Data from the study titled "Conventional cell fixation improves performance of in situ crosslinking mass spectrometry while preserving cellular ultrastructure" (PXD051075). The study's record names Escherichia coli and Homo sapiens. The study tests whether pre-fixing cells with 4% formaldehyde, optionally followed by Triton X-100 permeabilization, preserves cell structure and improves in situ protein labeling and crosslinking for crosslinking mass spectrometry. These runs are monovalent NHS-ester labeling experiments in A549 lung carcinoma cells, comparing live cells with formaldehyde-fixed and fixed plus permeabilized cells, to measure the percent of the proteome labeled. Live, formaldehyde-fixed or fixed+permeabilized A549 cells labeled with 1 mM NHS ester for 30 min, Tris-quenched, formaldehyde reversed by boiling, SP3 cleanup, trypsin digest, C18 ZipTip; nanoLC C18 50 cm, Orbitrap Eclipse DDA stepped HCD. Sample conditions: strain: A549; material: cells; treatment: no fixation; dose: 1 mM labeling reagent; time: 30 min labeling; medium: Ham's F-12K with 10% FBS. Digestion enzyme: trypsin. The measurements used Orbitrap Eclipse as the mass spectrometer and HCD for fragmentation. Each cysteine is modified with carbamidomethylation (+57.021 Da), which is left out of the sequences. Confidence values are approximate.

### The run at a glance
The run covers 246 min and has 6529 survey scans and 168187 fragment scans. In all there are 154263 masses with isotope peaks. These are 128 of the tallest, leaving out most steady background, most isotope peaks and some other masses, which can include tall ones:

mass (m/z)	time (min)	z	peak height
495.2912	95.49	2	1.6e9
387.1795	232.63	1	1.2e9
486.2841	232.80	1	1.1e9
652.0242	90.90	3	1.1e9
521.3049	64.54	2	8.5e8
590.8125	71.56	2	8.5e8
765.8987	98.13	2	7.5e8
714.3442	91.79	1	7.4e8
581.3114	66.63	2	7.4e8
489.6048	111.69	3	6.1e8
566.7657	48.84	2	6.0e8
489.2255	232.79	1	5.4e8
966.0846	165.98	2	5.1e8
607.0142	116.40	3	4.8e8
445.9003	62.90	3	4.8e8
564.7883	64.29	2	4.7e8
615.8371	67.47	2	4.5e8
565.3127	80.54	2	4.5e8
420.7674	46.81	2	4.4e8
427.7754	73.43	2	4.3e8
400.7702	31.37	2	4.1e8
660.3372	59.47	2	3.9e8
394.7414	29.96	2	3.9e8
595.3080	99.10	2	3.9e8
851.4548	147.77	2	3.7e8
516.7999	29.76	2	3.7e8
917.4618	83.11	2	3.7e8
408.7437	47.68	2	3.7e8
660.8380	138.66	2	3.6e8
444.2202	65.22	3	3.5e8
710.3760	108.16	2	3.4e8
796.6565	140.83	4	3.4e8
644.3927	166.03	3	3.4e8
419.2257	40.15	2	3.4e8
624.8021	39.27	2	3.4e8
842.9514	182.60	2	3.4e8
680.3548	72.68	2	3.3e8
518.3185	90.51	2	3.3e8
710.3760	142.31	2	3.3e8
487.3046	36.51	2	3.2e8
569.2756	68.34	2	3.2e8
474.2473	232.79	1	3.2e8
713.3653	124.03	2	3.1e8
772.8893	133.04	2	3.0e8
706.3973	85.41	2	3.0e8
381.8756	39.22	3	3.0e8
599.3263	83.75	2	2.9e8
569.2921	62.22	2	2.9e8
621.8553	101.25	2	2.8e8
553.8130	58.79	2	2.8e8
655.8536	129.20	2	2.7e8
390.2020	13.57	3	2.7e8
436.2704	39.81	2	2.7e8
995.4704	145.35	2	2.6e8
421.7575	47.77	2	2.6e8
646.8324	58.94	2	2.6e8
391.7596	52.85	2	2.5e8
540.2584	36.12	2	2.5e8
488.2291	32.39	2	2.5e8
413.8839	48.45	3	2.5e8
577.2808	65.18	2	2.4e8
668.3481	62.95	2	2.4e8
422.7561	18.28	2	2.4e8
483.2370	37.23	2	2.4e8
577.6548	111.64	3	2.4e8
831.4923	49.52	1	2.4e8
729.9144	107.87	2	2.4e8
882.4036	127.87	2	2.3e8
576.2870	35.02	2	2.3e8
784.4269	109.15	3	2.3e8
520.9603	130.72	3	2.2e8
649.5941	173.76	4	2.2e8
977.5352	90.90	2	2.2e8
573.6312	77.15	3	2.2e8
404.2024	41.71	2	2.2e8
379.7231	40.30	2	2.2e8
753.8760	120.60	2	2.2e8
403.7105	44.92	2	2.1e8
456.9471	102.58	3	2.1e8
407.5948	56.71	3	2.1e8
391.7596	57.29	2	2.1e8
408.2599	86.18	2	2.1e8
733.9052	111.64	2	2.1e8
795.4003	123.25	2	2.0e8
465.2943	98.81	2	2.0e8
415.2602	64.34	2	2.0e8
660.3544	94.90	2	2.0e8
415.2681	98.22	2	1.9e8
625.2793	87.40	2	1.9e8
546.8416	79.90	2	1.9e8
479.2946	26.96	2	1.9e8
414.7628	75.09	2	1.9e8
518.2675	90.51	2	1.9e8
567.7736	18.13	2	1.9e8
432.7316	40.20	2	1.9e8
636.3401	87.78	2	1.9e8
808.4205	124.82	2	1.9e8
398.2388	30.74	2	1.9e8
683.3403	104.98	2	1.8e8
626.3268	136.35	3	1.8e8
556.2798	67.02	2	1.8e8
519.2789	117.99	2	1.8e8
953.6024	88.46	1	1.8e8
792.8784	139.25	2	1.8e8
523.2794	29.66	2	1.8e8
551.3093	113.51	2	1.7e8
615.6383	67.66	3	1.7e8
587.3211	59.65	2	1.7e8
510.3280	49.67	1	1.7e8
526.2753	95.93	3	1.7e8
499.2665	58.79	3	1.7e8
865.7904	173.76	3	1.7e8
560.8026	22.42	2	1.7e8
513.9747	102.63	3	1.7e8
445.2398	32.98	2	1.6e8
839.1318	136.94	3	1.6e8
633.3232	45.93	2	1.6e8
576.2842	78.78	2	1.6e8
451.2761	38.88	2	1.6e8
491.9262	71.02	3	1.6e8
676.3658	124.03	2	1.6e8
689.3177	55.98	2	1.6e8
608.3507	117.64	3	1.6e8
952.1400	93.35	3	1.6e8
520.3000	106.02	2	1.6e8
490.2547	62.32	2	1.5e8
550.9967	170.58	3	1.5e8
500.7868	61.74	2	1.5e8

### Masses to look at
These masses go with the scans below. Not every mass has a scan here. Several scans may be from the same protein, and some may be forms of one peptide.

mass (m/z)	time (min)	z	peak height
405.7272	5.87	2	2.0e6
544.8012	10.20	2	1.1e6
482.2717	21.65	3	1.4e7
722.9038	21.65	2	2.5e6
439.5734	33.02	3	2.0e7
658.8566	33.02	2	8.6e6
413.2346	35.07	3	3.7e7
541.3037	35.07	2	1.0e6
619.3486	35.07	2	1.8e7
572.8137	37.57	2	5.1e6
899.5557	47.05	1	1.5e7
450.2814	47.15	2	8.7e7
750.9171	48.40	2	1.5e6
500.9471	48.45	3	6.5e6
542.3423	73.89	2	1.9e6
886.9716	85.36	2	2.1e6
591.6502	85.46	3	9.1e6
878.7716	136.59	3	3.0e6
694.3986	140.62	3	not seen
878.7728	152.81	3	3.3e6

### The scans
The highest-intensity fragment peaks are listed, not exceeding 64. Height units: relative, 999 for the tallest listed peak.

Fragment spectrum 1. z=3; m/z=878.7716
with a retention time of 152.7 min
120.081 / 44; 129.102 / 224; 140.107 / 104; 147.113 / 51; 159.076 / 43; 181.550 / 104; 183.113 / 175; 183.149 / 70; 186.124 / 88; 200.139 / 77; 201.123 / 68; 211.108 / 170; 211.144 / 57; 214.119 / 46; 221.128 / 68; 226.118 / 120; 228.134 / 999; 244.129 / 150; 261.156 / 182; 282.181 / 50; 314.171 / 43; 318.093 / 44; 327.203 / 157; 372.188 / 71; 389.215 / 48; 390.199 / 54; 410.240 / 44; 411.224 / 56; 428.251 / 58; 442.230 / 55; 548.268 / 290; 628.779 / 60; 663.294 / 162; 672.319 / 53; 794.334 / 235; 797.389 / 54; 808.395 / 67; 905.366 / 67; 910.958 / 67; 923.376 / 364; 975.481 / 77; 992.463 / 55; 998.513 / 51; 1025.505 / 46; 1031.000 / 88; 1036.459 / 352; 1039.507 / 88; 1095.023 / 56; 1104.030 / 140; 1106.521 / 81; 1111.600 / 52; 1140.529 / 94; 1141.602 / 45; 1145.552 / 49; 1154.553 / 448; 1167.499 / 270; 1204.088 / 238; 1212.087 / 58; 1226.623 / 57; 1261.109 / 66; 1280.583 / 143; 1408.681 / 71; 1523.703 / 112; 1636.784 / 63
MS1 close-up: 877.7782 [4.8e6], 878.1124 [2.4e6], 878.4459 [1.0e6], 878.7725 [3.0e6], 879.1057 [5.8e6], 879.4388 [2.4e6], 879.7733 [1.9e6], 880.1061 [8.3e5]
Peptide call: LNVTEQEK[Propionyl]IDKLMIEMDGTENK (fairly confident)
Protein: Alpha-enolase (ENO1, P06733)
Identified fragments: 129.102 = y1-H2O, 147.113 = y1, 159.076 = internal GT, 183.113 = internal VT-H2O, 186.124 = internal NV-CO, 200.139 = a2, 201.123 = internal VT, 211.108 = b2-NH3, 214.119 = internal NV, 228.134 = b2, 244.129 = y2-NH3, 261.156 = y2, 314.171 = internal EK[Propionyl], 327.203 = b3, 372.188 = y3-H2O, 390.199 = y3, 410.240 = b4-H2O, 411.224 = b4-NH3, 428.251 = b4, 442.230 = internal QEK[Propionyl], 548.268 = y5, 663.294 = y6, 794.334 = y7, 905.366 = y8-H2O, 910.958 = y15++, 923.376 = y8, 975.481 = y16++, 998.513 = b8, 1031.000 = y17-NH3++, 1036.459 = y9, 1039.507 = y17++, 1095.023 = y18-H2O++, 1104.030 = y18++, 1111.600 = b9, 1145.552 = y19-H2O++, 1154.553 = y19++, 1167.499 = y10, 1204.088 = y20++, 1226.623 = b10, 1261.109 = y21++, 1280.583 = y11, 1408.681 = y12, 1523.703 = y13, 1636.784 = y14

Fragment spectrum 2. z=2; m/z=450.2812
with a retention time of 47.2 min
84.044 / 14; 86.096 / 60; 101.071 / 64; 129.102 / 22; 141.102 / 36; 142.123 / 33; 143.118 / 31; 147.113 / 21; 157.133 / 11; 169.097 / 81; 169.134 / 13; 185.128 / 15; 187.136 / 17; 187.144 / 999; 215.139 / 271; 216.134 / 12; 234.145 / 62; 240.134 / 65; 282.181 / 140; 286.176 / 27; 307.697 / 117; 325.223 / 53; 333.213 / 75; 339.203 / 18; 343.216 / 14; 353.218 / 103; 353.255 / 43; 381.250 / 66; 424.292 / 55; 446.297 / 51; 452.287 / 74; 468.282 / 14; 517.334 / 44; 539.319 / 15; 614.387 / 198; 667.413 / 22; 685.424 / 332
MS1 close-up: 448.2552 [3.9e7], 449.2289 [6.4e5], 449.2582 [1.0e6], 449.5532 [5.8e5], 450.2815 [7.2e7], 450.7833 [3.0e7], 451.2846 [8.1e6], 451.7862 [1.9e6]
Peptide call: TIAPALVSK (confident)
Protein: Alpha-enolase (ENO1, P06733)
Identified fragments: 86.096 = imm L/I, 129.102 = y1-H2O, 141.102 = internal AP-CO, 147.113 = y1, 157.133 = internal IA-CO, 169.097 = internal AP, 185.128 = internal IA, 187.144 = a2, 215.139 = b2, 216.134 = y2-H2O, 234.145 = y2, 240.134 = internal APA, 282.181 = internal IAP, 286.176 = b3, 307.697 = y6++, 333.213 = y3, 343.216 = y7++, 353.218 = internal IAPA, 381.250 = internal PALV, 446.297 = y4, 468.282 = internal PALVS, 517.334 = y5, 614.387 = y6, 667.413 = y7-H2O, 685.424 = y7

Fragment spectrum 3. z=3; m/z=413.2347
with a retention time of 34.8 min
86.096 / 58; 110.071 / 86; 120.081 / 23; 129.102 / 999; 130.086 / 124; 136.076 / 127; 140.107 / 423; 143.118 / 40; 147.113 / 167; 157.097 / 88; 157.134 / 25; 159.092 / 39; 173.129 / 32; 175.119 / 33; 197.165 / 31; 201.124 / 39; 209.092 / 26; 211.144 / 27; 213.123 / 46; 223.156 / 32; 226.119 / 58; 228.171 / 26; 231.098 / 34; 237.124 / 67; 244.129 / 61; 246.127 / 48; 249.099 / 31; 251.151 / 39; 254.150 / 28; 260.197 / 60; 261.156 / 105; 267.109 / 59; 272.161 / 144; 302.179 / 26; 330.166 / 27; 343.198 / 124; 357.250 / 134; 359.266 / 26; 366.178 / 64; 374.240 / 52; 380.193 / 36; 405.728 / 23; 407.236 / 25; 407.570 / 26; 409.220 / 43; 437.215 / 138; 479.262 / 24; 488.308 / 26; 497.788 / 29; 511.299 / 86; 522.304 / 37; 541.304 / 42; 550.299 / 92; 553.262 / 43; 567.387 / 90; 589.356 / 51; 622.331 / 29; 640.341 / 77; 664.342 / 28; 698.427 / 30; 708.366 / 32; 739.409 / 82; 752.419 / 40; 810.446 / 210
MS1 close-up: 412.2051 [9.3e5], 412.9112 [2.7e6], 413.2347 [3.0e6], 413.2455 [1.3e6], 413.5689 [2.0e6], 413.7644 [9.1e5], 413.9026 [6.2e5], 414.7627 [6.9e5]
Peptide call: GVSK[Propionyl]AVEHINK (fairly confident)
Protein: Alpha-enolase (ENO1, P06733)
Identified fragments: 86.096 = imm L/I, 110.071 = imm H, 129.102 = a2, 130.086 = y1-NH3, 147.113 = y1, 157.097 = b2, 223.156 = internal HI-CO, 226.119 = b3-H2O, 244.129 = b3, 249.099 = internal EH-H2O, 251.151 = internal HI, 254.150 = internal SK[Propionyl]-H2O, 261.156 = y2, 267.109 = internal EH, 272.161 = internal SK[Propionyl], 343.198 = internal SK[Propionyl]A, 366.178 = internal VEH, 374.240 = y3, 380.193 = internal EHI, 405.728 = y7++, 407.236 = parent-H2O+++, 407.570 = parent-H2O+++ isotope, 437.215 = internal AVEH, 479.262 = internal VEHI, 497.788 = y8++, 511.299 = y4, 541.304 = y9++, 622.331 = y5-H2O, 640.341 = y5, 739.409 = y6, 810.446 = y7

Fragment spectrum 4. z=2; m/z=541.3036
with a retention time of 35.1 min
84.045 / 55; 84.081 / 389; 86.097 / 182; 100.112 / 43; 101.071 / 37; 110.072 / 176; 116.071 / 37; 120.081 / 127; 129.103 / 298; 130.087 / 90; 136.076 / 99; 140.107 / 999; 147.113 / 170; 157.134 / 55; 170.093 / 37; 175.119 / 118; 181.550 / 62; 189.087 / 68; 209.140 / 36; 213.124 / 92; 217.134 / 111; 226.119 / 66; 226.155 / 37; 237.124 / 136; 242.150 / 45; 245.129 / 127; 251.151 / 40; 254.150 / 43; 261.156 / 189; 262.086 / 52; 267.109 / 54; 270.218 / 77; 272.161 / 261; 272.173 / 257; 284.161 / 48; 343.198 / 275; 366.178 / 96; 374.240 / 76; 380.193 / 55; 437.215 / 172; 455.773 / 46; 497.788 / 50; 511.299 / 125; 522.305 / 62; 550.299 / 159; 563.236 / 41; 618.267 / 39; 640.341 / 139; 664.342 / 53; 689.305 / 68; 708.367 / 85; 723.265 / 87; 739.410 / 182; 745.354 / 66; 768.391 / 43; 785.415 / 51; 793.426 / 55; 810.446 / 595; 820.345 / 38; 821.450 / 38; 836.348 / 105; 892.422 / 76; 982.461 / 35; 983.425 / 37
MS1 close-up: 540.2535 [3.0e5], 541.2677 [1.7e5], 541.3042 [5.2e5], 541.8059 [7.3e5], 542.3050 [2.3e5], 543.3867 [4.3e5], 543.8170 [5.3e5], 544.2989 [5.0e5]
Against scan 3, this peptide measures about 156.09 Da lighter. The two peak together, so the shorter may have broken off the longer in the ion source. Shared peaks include that scan's y1, y2, y3, y4, y5, y6, y7 and y8++.
Peptide call: SK[Propionyl]AVEHINK (fairly confident)
Protein: Alpha-enolase (ENO1, P06733)
Identified fragments: 84.045 = imm E-H2O, 84.081 = imm K-NH3, 86.097 = imm L/I, 110.072 = imm H, 129.103 = y1-H2O, 130.087 = y1-NH3, 147.113 = y1, 213.124 = b4-NH3++, 254.150 = b2-H2O, 261.156 = y2, 272.161 = b2, 343.198 = b3, 366.178 = internal VEH, 374.240 = y3, 380.193 = internal EHI, 437.215 = internal AVEH, 497.788 = y8++, 511.299 = y4, 640.341 = y5, 708.367 = b6, 739.410 = y6, 793.426 = y7-NH3, 810.446 = y7, 821.450 = b7

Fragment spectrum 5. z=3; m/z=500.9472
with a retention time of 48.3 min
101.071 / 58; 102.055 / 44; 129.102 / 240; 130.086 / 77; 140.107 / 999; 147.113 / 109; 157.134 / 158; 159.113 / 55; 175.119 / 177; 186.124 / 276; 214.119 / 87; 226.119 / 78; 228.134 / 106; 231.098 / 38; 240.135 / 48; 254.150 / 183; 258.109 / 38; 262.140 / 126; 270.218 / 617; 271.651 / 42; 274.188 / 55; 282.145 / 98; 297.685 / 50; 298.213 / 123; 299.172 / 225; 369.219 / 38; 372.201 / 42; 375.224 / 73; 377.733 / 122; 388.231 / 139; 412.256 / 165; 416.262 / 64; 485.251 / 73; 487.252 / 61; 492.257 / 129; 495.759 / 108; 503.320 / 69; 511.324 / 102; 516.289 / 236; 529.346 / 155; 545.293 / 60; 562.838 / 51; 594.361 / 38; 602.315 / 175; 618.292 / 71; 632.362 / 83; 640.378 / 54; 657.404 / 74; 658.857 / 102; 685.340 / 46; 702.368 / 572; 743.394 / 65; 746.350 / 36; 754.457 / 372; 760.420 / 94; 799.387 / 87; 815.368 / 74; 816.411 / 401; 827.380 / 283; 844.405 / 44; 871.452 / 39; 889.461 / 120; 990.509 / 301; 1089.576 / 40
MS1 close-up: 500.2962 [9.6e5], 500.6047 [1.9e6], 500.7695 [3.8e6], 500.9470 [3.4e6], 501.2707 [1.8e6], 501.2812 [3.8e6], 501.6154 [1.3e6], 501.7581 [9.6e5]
Peptide call: K[Propionyl]LNVTEQEKIDK (fairly confident)
Protein: Alpha-enolase (ENO1, P06733)
Identified fragments: 101.071 = imm Q, 102.055 = imm E, 129.102 = y1-H2O, 130.086 = y1-NH3, 147.113 = y1, 157.134 = a1, 262.140 = y2, 270.218 = a2, 297.685 = b5-H2O++, 298.213 = b2, 372.201 = y6-NH3++, 375.224 = y3, 412.256 = b3, 495.759 = y8++, 503.320 = y4, 511.324 = b4, 545.293 = y9++, 594.361 = b5-H2O, 602.315 = y10++, 632.362 = y5, 658.857 = y11++, 743.394 = y6-NH3, 760.420 = y6, 871.452 = y7-H2O, 889.461 = y7, 990.509 = y8, 1089.576 = y9

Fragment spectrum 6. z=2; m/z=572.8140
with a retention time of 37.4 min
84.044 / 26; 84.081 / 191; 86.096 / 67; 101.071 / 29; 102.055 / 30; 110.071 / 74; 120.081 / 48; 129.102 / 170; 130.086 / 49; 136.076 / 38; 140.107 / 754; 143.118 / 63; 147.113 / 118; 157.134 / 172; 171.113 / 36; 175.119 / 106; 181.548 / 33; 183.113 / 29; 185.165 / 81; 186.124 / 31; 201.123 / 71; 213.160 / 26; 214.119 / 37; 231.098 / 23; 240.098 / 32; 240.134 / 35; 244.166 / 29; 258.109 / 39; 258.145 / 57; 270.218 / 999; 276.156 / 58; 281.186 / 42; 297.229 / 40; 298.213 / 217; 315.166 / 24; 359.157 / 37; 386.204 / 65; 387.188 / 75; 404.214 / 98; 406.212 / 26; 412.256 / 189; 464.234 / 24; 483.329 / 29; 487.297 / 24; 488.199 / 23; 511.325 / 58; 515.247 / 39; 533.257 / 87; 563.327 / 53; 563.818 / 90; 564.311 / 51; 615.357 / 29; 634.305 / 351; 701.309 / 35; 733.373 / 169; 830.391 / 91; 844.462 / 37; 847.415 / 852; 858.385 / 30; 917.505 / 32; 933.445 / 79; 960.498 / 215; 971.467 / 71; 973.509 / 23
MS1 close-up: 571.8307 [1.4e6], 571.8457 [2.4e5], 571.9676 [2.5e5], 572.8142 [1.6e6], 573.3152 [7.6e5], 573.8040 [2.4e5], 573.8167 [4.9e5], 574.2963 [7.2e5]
Against scan 5, the neutral mass is about 356.21 Da lighter. Recurring here: scan 5's b2, b3, b4 and y1. Moved by the same mass: scan 5's y5 to 276.156 (y2 here), y6 to 404.214 (y3 here), y7 to 533.257 (y4 here), y8 to 634.305 (y5 here), y9 to 733.373 (y6 here).
Peptide call: K[Propionyl]LNVTEQEK (fairly confident)
Protein: Alpha-enolase (ENO1, P06733)
Identified fragments: 84.044 = imm E-H2O, 84.081 = imm K-NH3, 86.096 = imm L/I, 101.071 = imm Q, 102.055 = imm E, 129.102 = y1-H2O, 130.086 = y1-NH3, 147.113 = y1, 157.134 = a1, 183.113 = internal VT-H2O, 186.124 = internal NV-CO, 201.123 = internal VT, 214.119 = internal NV, 231.098 = internal TE, 240.098 = internal EQ-H2O, 258.109 = internal EQ, 258.145 = y2-H2O, 270.218 = a2, 276.156 = y2, 281.186 = b2-NH3, 298.213 = b2, 315.166 = internal NVT, 359.157 = internal TEQ, 386.204 = y3-H2O, 387.188 = y3-NH3, 404.214 = y3, 412.256 = b3, 483.329 = a4, 488.199 = internal TEQE, 511.325 = b4, 515.247 = y4-H2O, 533.257 = y4, 634.305 = y5, 733.373 = y6, 830.391 = y7-NH3, 847.415 = y7, 960.498 = y8

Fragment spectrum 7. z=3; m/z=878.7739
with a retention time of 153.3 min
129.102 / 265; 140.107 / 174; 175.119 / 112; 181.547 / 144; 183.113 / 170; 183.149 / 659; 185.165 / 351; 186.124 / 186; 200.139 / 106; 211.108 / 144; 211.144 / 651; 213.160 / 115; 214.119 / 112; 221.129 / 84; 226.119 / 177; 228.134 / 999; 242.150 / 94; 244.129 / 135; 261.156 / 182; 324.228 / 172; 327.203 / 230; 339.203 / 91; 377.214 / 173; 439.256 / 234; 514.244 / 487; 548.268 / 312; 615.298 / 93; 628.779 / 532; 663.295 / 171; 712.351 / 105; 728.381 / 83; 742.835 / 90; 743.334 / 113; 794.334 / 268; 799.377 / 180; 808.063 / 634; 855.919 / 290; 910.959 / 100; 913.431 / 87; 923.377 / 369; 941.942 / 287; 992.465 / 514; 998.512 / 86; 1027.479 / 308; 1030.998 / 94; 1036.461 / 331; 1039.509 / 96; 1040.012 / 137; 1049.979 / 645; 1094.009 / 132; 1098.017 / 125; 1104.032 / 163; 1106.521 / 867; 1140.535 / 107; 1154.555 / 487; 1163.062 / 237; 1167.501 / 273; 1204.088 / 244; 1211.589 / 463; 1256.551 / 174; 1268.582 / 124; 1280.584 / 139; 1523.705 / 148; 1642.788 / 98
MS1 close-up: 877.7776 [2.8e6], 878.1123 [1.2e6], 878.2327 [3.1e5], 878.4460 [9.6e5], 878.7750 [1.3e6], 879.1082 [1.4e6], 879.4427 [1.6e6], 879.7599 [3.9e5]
Same precursor as scan 1. Recurring here: scan 1's y10, y11, y13, y15++, y17++, y18++, y19++ and y20++.
Peptide call: LNVTEQEK[Propionyl]IDKLMIEMDGTENK (fairly confident)
Protein: Alpha-enolase (ENO1, P06733)
Identified fragments: 129.102 = y1-H2O, 200.139 = a2, 211.108 = b2-NH3, 228.134 = b2, 244.129 = y2-NH3, 261.156 = y2, 327.203 = b3, 548.268 = y5, 663.295 = y6, 794.334 = y7, 910.959 = y15++, 923.377 = y8, 998.512 = b8, 1030.998 = y17-NH3++, 1036.461 = y9, 1039.509 = y17++, 1040.012 = y17++ isotope, 1104.032 = y18++, 1154.555 = y19++, 1167.501 = y10, 1204.088 = y20++, 1280.584 = y11, 1523.705 = y13

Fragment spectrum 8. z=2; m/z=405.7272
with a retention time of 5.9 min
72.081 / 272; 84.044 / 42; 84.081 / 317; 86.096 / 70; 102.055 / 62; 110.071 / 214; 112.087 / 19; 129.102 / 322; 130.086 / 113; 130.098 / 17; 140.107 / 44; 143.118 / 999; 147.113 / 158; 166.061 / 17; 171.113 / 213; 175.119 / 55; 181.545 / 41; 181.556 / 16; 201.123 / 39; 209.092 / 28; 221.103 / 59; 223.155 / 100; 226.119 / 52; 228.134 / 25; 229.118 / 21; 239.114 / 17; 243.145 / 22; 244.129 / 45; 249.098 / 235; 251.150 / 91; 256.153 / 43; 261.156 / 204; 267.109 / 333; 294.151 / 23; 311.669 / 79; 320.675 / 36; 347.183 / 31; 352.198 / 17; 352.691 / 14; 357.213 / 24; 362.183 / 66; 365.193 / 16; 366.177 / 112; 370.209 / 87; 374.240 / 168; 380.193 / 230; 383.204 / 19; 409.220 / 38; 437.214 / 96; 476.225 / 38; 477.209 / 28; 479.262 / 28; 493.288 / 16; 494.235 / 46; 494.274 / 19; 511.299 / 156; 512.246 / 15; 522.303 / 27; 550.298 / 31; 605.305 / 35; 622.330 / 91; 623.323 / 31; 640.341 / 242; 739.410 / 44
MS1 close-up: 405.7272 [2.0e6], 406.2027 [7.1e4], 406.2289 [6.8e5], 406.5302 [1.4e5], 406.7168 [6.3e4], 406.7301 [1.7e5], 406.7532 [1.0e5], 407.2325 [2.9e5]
Relative to scan 4, the neutral mass is about 271.15 Da lighter. The peaks in common include scan 4's y1, y2, y3, y4, y5 and y6. Moved by the same mass: that scan's b6 to 437.214 (b4 here), b7 to 550.298 (b5 here).
Peptide call: AVEHINK (confident)
Protein: Alpha-enolase (ENO1, P06733)
Identified fragments: 72.081 = imm V, 84.044 = imm E-H2O, 84.081 = imm K-NH3, 86.096 = imm L/I, 102.055 = imm E, 110.071 = imm H, 129.102 = y1-H2O, 130.086 = y1-NH3, 143.118 = a2, 147.113 = y1, 171.113 = b2, 201.123 = internal VE-CO, 223.155 = internal HI-CO, 228.134 = internal IN, 229.118 = internal VE, 239.114 = internal EH-CO, 243.145 = y2-H2O, 244.129 = y2-NH3, 249.098 = internal EH-H2O, 251.150 = internal HI, 256.153 = y4++, 261.156 = y2, 267.109 = internal EH, 311.669 = y5-H2O++, 320.675 = y5++, 357.213 = y3-NH3, 362.183 = internal EHI-H2O, 365.193 = internal HIN, 366.177 = internal VEH, 370.209 = y6++, 374.240 = y3, 380.193 = internal EHI, 409.220 = a4, 437.214 = b4, 479.262 = internal VEHI, 493.288 = y4-H2O, 494.235 = internal EHIN, 494.274 = y4-NH3, 511.299 = y4, 522.303 = a5, 550.298 = b5, 622.330 = y5-H2O, 640.341 = y5, 739.410 = y6

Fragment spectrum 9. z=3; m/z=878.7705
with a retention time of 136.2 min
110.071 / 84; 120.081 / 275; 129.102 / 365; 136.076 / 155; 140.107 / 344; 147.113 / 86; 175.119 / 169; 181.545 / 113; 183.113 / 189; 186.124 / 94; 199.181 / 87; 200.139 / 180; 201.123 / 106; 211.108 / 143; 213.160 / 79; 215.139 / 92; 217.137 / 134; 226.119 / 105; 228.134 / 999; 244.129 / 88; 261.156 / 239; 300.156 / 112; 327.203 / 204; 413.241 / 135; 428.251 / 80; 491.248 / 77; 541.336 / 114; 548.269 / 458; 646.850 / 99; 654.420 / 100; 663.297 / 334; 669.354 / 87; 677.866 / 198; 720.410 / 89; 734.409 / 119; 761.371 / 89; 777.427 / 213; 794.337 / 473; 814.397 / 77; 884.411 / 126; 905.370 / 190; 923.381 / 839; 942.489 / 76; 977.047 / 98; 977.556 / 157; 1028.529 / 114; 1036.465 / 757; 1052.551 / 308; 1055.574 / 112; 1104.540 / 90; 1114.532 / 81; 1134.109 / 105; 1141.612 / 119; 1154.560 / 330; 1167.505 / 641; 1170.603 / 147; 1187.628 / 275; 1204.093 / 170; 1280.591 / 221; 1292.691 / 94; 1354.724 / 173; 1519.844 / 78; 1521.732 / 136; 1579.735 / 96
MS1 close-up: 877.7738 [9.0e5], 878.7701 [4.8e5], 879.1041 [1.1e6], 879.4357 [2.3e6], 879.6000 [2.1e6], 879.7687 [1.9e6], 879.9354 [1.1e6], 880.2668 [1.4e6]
Same precursor as scan 1, but 16 min earlier. A modification may sit on another residue here, which would move the fragments between the two sites. The peaks in common include that scan's y6, y7, y8, y9, y10, y11, y19++ and y20++.
Peptide call: LNVTEQEKIDK[Propionyl]LMIEMDGTENK (fairly confident)
Protein: Alpha-enolase (ENO1, P06733)
Identified fragments: 129.102 = y1-H2O, 147.113 = y1, 183.113 = internal VT-H2O, 200.139 = a2, 201.123 = internal VT, 211.108 = b2-NH3, 228.134 = b2, 244.129 = y2-NH3, 261.156 = y2, 300.156 = internal DK[Propionyl], 327.203 = b3, 413.241 = internal IDK[Propionyl], 428.251 = b4, 491.248 = y4, 541.336 = internal KIDK[Propionyl], 548.269 = y5, 663.297 = y6, 669.354 = b11-NH3++, 677.866 = b11++, 734.409 = b12++, 794.337 = y7, 814.397 = b7, 905.370 = y8-H2O, 923.381 = y8, 942.489 = b8, 1036.465 = y9, 1055.574 = b9, 1154.560 = y19++, 1167.505 = y10, 1170.603 = b10, 1204.093 = y20++, 1280.591 = y11, 1354.724 = b11, 1579.735 = y13

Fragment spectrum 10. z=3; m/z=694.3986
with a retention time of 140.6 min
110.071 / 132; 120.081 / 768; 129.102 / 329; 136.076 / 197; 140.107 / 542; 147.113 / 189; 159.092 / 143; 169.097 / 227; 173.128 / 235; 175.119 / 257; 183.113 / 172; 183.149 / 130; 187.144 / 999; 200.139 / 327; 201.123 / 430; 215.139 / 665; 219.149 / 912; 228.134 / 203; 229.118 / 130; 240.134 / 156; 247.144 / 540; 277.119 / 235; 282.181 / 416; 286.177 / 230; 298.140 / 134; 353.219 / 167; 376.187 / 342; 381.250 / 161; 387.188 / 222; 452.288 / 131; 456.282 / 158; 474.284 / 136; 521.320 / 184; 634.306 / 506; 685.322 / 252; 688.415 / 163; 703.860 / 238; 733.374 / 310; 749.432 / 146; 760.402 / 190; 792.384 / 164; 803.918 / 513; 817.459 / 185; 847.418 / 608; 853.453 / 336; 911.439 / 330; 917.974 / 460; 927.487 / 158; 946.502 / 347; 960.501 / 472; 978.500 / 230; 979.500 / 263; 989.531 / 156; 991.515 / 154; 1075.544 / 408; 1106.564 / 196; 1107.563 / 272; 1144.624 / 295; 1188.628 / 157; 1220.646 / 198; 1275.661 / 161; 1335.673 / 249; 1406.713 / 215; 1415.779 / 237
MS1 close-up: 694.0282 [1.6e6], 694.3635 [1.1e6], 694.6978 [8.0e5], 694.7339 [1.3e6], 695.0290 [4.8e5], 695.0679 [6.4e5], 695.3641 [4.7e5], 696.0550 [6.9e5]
Compared with scan 6, the neutral mass is about 936.56 Da heavier. The peaks in common include that scan's y1, y5, y6, y7 and y8.
Peptide call: TIAPALVSK[Propionyl]K[Propionyl]LNVTEQEK (fairly confident)
Protein: Alpha-enolase (ENO1, P06733)
Identified fragments: 129.102 = y1-H2O, 147.113 = y1, 187.144 = a2, 215.139 = b2, 240.134 = internal APA, 282.181 = internal IAP, 286.177 = b3, 353.219 = internal IAPA, 381.250 = internal PALV, 387.188 = y3-NH3, 456.282 = internal SK[Propionyl]K[Propionyl], 634.306 = y5, 733.374 = y6, 847.418 = y7, 960.501 = y8, 1144.624 = y9, 1415.779 = y11

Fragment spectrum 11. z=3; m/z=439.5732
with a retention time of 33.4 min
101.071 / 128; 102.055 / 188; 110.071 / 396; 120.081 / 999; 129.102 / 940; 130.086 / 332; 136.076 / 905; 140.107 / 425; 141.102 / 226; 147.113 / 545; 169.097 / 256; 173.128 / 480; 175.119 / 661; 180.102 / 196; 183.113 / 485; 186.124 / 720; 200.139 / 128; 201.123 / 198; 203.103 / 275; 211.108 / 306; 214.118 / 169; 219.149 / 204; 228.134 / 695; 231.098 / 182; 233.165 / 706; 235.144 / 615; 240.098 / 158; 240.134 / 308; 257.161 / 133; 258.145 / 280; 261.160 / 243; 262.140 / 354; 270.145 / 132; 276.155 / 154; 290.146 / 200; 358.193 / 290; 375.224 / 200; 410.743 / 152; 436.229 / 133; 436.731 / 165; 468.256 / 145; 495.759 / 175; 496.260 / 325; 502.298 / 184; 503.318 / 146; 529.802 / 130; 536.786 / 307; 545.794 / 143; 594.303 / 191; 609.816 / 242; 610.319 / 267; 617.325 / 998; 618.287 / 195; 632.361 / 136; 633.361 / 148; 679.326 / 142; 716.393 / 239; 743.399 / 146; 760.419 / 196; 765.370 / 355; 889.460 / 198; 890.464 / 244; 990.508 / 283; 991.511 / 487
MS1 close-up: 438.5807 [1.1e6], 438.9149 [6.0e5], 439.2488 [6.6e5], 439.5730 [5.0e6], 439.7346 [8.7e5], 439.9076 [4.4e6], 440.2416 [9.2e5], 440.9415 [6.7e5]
Relative to scan 5, the neutral mass is about 184.12 Da lighter. Recurring here: scan 5's y2, y3, y4, y5, y6, y7, y8 and y8++. Shifted by that mass: scan 5's b3 to 228.134 (b2 here).
Peptide call: LNVTEQEKIDK (confident)
Protein: Alpha-enolase (ENO1, P06733)
Identified fragments: 101.071 = imm Q, 102.055 = imm E, 129.102 = y1-H2O, 130.086 = y1-NH3, 147.113 = y1, 200.139 = a2, 211.108 = b2-NH3, 228.134 = b2, 262.140 = y2, 358.193 = y3-NH3, 375.224 = y3, 436.229 = y7-H2O++, 495.759 = y8++, 503.318 = y4, 632.361 = y5, 743.399 = y6-NH3, 760.419 = y6, 889.460 = y7, 990.508 = y8

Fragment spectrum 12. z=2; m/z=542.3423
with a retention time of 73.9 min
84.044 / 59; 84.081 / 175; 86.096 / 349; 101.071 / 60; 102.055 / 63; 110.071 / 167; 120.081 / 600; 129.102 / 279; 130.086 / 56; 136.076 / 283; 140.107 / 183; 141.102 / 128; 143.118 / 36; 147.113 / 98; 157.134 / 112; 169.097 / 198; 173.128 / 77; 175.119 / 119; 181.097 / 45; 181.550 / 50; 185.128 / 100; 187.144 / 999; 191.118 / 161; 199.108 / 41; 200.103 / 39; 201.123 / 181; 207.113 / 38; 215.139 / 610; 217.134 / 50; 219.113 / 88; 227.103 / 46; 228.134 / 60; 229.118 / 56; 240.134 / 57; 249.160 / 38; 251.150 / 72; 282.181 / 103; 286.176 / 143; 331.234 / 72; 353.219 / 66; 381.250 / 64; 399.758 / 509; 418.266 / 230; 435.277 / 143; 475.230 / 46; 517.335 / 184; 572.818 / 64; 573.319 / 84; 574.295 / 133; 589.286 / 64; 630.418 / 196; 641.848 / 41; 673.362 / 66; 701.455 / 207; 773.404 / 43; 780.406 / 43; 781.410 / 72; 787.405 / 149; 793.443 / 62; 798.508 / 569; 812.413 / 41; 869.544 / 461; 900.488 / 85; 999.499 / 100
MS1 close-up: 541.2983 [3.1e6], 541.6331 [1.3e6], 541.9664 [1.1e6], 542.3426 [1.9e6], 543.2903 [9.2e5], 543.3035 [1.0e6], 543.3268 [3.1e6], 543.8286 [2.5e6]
Compared with scan 10, the neutral mass is about 997.50 Da lighter. The peaks in common include scan 10's b2, b3 and y1. Moved by the same mass: that scan's y11 to 418.266 (y3 here).
Peptide call: TIAPALVSK[Propionyl]K (fairly confident)
Protein: Alpha-enolase (ENO1, P06733)
Identified fragments: 84.081 = imm K-NH3, 86.096 = imm L/I, 129.102 = y1-H2O, 130.086 = y1-NH3, 141.102 = internal AP-CO, 147.113 = y1, 157.134 = internal IA-CO, 169.097 = internal AP, 185.128 = internal IA, 187.144 = a2, 215.139 = b2, 240.134 = internal APA, 282.181 = internal IAP, 286.176 = b3, 331.234 = y2, 353.219 = internal IAPA, 381.250 = internal PALV, 399.758 = y7++, 418.266 = y3, 435.277 = y8++, 517.335 = y4, 630.418 = y5, 701.455 = y6, 798.508 = y7, 869.544 = y8

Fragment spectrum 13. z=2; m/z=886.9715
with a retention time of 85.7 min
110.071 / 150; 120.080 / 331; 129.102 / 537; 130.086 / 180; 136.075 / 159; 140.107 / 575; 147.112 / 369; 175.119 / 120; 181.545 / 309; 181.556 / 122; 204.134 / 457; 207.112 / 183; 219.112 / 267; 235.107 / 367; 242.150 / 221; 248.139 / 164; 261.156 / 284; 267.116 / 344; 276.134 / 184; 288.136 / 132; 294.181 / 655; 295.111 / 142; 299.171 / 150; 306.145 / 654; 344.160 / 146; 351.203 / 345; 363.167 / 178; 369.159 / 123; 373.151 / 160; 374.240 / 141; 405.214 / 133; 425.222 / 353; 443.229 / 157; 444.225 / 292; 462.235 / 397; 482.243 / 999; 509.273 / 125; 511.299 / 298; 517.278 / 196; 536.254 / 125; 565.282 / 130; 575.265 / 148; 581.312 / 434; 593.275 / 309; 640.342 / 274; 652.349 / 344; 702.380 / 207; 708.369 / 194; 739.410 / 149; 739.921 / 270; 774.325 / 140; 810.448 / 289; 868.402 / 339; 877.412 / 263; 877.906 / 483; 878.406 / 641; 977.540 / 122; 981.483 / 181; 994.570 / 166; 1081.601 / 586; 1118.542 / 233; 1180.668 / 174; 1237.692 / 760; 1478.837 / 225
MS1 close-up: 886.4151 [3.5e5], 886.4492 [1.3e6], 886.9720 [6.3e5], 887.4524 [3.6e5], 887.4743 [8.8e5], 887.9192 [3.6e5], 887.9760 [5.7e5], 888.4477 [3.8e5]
Relative to scan 3, the neutral mass is about 535.25 Da heavier. Recurring here: scan 3's y1, y2, y3, y4, y5, y6 and y7.
Peptide call: YMGK[Propionyl]GVSK[Propionyl]AVEHINK (fairly confident)
Protein: Alpha-enolase (ENO1, P06733)
Identified fragments: 110.071 = imm H, 129.102 = y1-H2O, 130.086 = y1-NH3, 136.075 = imm Y, 147.112 = y1, 261.156 = y2, 267.116 = a2, 295.111 = b2, 299.171 = internal GK[Propionyl]G, 374.240 = y3, 511.299 = y4, 536.254 = b4, 565.282 = a5, 575.265 = b5-H2O, 593.275 = b5, 640.342 = y5, 739.410 = y6, 739.921 = y13++, 810.448 = y7, 977.540 = y8-NH3, 994.570 = y8, 1081.601 = y9, 1180.668 = y10, 1237.692 = y11, 1478.837 = y13

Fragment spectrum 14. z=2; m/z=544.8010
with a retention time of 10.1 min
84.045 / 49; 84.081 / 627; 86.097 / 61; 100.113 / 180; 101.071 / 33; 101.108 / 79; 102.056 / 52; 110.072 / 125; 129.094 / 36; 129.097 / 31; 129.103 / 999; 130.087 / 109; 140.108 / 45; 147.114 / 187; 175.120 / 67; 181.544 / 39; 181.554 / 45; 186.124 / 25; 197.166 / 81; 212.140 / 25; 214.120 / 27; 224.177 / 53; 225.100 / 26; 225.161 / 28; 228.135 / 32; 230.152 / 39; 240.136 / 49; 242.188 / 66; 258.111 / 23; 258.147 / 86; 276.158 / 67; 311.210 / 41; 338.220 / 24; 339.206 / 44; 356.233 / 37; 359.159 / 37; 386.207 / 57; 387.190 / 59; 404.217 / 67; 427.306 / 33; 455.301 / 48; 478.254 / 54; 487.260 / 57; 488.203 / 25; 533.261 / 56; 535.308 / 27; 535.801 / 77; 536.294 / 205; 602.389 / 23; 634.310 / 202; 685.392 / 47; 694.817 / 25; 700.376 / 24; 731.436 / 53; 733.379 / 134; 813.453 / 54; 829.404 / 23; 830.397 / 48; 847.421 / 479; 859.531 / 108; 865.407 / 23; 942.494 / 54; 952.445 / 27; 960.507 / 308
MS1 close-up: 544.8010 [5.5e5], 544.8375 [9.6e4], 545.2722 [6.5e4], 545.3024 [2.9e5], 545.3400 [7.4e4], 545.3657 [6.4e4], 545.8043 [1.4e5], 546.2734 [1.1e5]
Against scan 6, the neutral mass is about 56.03 Da lighter. Shared peaks include that scan's y1, y2, y3, y4, y5, y6, y7 and y8. Moved by the same mass: scan 6's b2 to 242.188, b3 to 356.233, b4 to 455.301.
Peptide call: KLNVTEQEK (confident)
Protein: Alpha-enolase (ENO1, P06733)
Identified fragments: 84.045 = imm E-H2O, 84.081 = imm K-NH3, 86.097 = imm L/I, 101.071 = imm Q, 101.108 = a1, 102.056 = imm E, 129.103 = y1-H2O, 130.087 = y1-NH3, 147.114 = y1, 186.124 = internal NV-CO, 214.120 = internal NV, 224.177 = b2-H2O, 225.161 = b2-NH3, 228.135 = internal LN, 242.188 = b2, 258.111 = internal EQ, 258.147 = y2-H2O, 276.158 = y2, 338.220 = b3-H2O, 339.206 = b3-NH3, 356.233 = b3, 359.159 = internal TEQ, 386.207 = y3-H2O, 387.190 = y3-NH3, 404.217 = y3, 427.306 = a4, 455.301 = b4, 488.203 = internal TEQE, 533.261 = y4, 535.801 = parent-H2O++, 536.294 = parent-NH3++, 634.310 = y5, 685.392 = b6, 733.379 = y6, 813.453 = b7, 829.404 = y7-H2O, 830.397 = y7-NH3, 847.421 = y7, 942.494 = b8, 960.507 = y8

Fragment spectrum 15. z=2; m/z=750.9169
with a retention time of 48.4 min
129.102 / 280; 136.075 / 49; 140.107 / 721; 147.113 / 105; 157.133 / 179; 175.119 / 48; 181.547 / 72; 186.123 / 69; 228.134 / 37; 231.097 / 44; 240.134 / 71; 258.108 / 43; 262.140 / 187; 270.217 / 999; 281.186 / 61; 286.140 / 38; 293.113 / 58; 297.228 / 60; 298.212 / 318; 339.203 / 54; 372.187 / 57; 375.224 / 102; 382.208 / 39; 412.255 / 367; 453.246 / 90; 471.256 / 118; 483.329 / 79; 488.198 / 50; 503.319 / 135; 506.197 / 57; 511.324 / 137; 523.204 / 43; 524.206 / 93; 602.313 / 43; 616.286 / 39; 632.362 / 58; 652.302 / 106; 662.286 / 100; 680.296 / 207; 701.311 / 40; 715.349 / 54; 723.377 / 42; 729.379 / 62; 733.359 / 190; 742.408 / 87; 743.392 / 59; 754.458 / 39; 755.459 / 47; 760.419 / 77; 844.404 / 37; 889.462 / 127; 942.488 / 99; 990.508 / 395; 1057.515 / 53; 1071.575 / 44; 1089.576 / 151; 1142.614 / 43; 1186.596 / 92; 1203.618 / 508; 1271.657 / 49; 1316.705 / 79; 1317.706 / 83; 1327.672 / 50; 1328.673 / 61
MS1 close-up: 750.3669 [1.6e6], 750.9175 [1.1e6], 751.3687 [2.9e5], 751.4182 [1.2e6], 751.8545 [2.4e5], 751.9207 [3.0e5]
The same neutral mass as scan 5, at another charge and at about the same time. Recurring here: scan 5's y3, y4, y5, y6, y7, y8, y9 and y10++.
Peptide call: K[Propionyl]LNVTEQEKIDK (fairly confident)
Protein: Alpha-enolase (ENO1, P06733)
Identified fragments: 129.102 = y1-H2O, 147.113 = y1, 157.133 = a1, 228.134 = internal LN, 231.097 = internal TE, 258.108 = internal EQ, 262.140 = y2, 270.217 = a2, 281.186 = b2-NH3, 298.212 = b2, 375.224 = y3, 412.255 = b3, 483.329 = a4, 488.198 = internal TEQE, 503.319 = y4, 511.324 = b4, 602.313 = y10++, 632.362 = y5, 742.408 = parent-NH3++, 743.392 = y6-NH3, 760.419 = y6, 889.462 = y7, 990.508 = y8, 1071.575 = y9-H2O, 1089.576 = y9, 1186.596 = y10-NH3, 1203.618 = y10, 1316.705 = y11, 1317.706 = y11 isotope

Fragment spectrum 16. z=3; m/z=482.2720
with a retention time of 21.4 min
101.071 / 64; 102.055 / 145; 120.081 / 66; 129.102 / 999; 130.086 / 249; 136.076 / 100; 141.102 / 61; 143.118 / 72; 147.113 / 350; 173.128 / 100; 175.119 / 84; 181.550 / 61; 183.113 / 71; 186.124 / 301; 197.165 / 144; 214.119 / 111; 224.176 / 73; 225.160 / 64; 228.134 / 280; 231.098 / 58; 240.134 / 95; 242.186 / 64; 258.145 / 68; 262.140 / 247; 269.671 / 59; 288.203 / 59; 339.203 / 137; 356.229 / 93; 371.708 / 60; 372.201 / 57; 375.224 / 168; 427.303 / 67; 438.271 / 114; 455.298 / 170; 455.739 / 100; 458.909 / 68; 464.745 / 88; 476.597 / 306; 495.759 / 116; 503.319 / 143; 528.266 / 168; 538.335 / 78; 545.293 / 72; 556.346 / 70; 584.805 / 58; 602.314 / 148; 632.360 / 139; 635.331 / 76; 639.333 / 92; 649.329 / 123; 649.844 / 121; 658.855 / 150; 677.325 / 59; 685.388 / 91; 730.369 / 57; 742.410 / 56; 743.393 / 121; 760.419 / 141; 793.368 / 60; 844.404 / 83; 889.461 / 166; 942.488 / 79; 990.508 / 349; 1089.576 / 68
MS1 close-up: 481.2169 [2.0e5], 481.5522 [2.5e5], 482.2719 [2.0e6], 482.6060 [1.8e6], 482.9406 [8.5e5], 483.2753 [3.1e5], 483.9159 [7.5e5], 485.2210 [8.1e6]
Relative to scan 15, the neutral mass is about 56.03 Da lighter. Recurring here: scan 15's y3, y4, y5, y6, y7, y8, y9 and y10++. Moved by the same mass: that scan's b2 to 242.186, b3 to 356.229, b4 to 455.298.
Peptide call: KLNVTEQEKIDK (confident)
Protein: Alpha-enolase (ENO1, P06733)
Identified fragments: 101.071 = imm Q, 102.055 = imm E, 129.102 = y1-H2O, 130.086 = y1-NH3, 147.113 = y1, 186.124 = internal NV-CO, 214.119 = internal NV, 224.176 = b2-H2O, 225.160 = b2-NH3, 228.134 = internal LN, 231.098 = internal TE, 240.134 = internal EK-H2O, 242.186 = b2, 258.145 = internal EK, 262.140 = y2, 269.671 = b5-H2O++, 339.203 = b3-NH3, 356.229 = b3, 371.708 = y6-H2O++, 372.201 = y6-NH3++, 375.224 = y3, 427.303 = a4, 438.271 = b4-NH3, 455.298 = b4, 476.597 = parent-NH3+++, 495.759 = y8++, 503.319 = y4, 538.335 = b5-H2O, 545.293 = y9++, 556.346 = b5, 602.314 = y10++, 632.360 = y5, 658.855 = y11++, 685.388 = b6, 742.410 = y6-H2O, 743.393 = y6-NH3, 760.419 = y6, 889.461 = y7, 942.488 = b8, 990.508 = y8, 1089.576 = y9

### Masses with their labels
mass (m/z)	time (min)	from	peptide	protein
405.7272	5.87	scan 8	AVEHINK	ENO1
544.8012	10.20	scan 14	KLNVTEQEK	ENO1
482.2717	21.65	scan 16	KLNVTEQEKIDK	ENO1
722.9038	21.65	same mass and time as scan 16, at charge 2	KLNVTEQEKIDK	ENO1
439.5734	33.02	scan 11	LNVTEQEKIDK	ENO1
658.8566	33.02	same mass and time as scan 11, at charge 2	LNVTEQEKIDK	ENO1
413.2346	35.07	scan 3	GVSK[Propionyl]AVEHINK	ENO1
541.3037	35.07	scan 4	SK[Propionyl]AVEHINK	ENO1
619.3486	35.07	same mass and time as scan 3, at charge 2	GVSK[Propionyl]AVEHINK	ENO1
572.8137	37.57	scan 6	K[Propionyl]LNVTEQEK	ENO1
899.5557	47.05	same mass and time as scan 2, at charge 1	TIAPALVSK	ENO1
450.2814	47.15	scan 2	TIAPALVSK	ENO1
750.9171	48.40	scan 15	K[Propionyl]LNVTEQEKIDK	ENO1
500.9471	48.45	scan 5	K[Propionyl]LNVTEQEKIDK	ENO1
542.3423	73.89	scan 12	TIAPALVSK[Propionyl]K	ENO1
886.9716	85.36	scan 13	YMGK[Propionyl]GVSK[Propionyl]AVEHINK	ENO1
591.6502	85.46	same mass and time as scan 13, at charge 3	YMGK[Propionyl]GVSK[Propionyl]AVEHINK	ENO1
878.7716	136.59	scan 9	LNVTEQEKIDK[Propionyl]LMIEMDGTENK	ENO1
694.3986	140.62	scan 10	TIAPALVSK[Propionyl]K[Propionyl]LNVTEQEK	ENO1
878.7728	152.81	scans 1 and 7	LNVTEQEK[Propionyl]IDKLMIEMDGTENK	ENO1

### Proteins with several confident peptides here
- Scans 1, 2, 3, 4, 5, 6, 7, 8, 9, 10, 11, 12, 13, 14, 15 and 16: 11 peptides of Alpha-enolase (ENO1, P06733). These scans cover residues 57-103 of its 434 residues.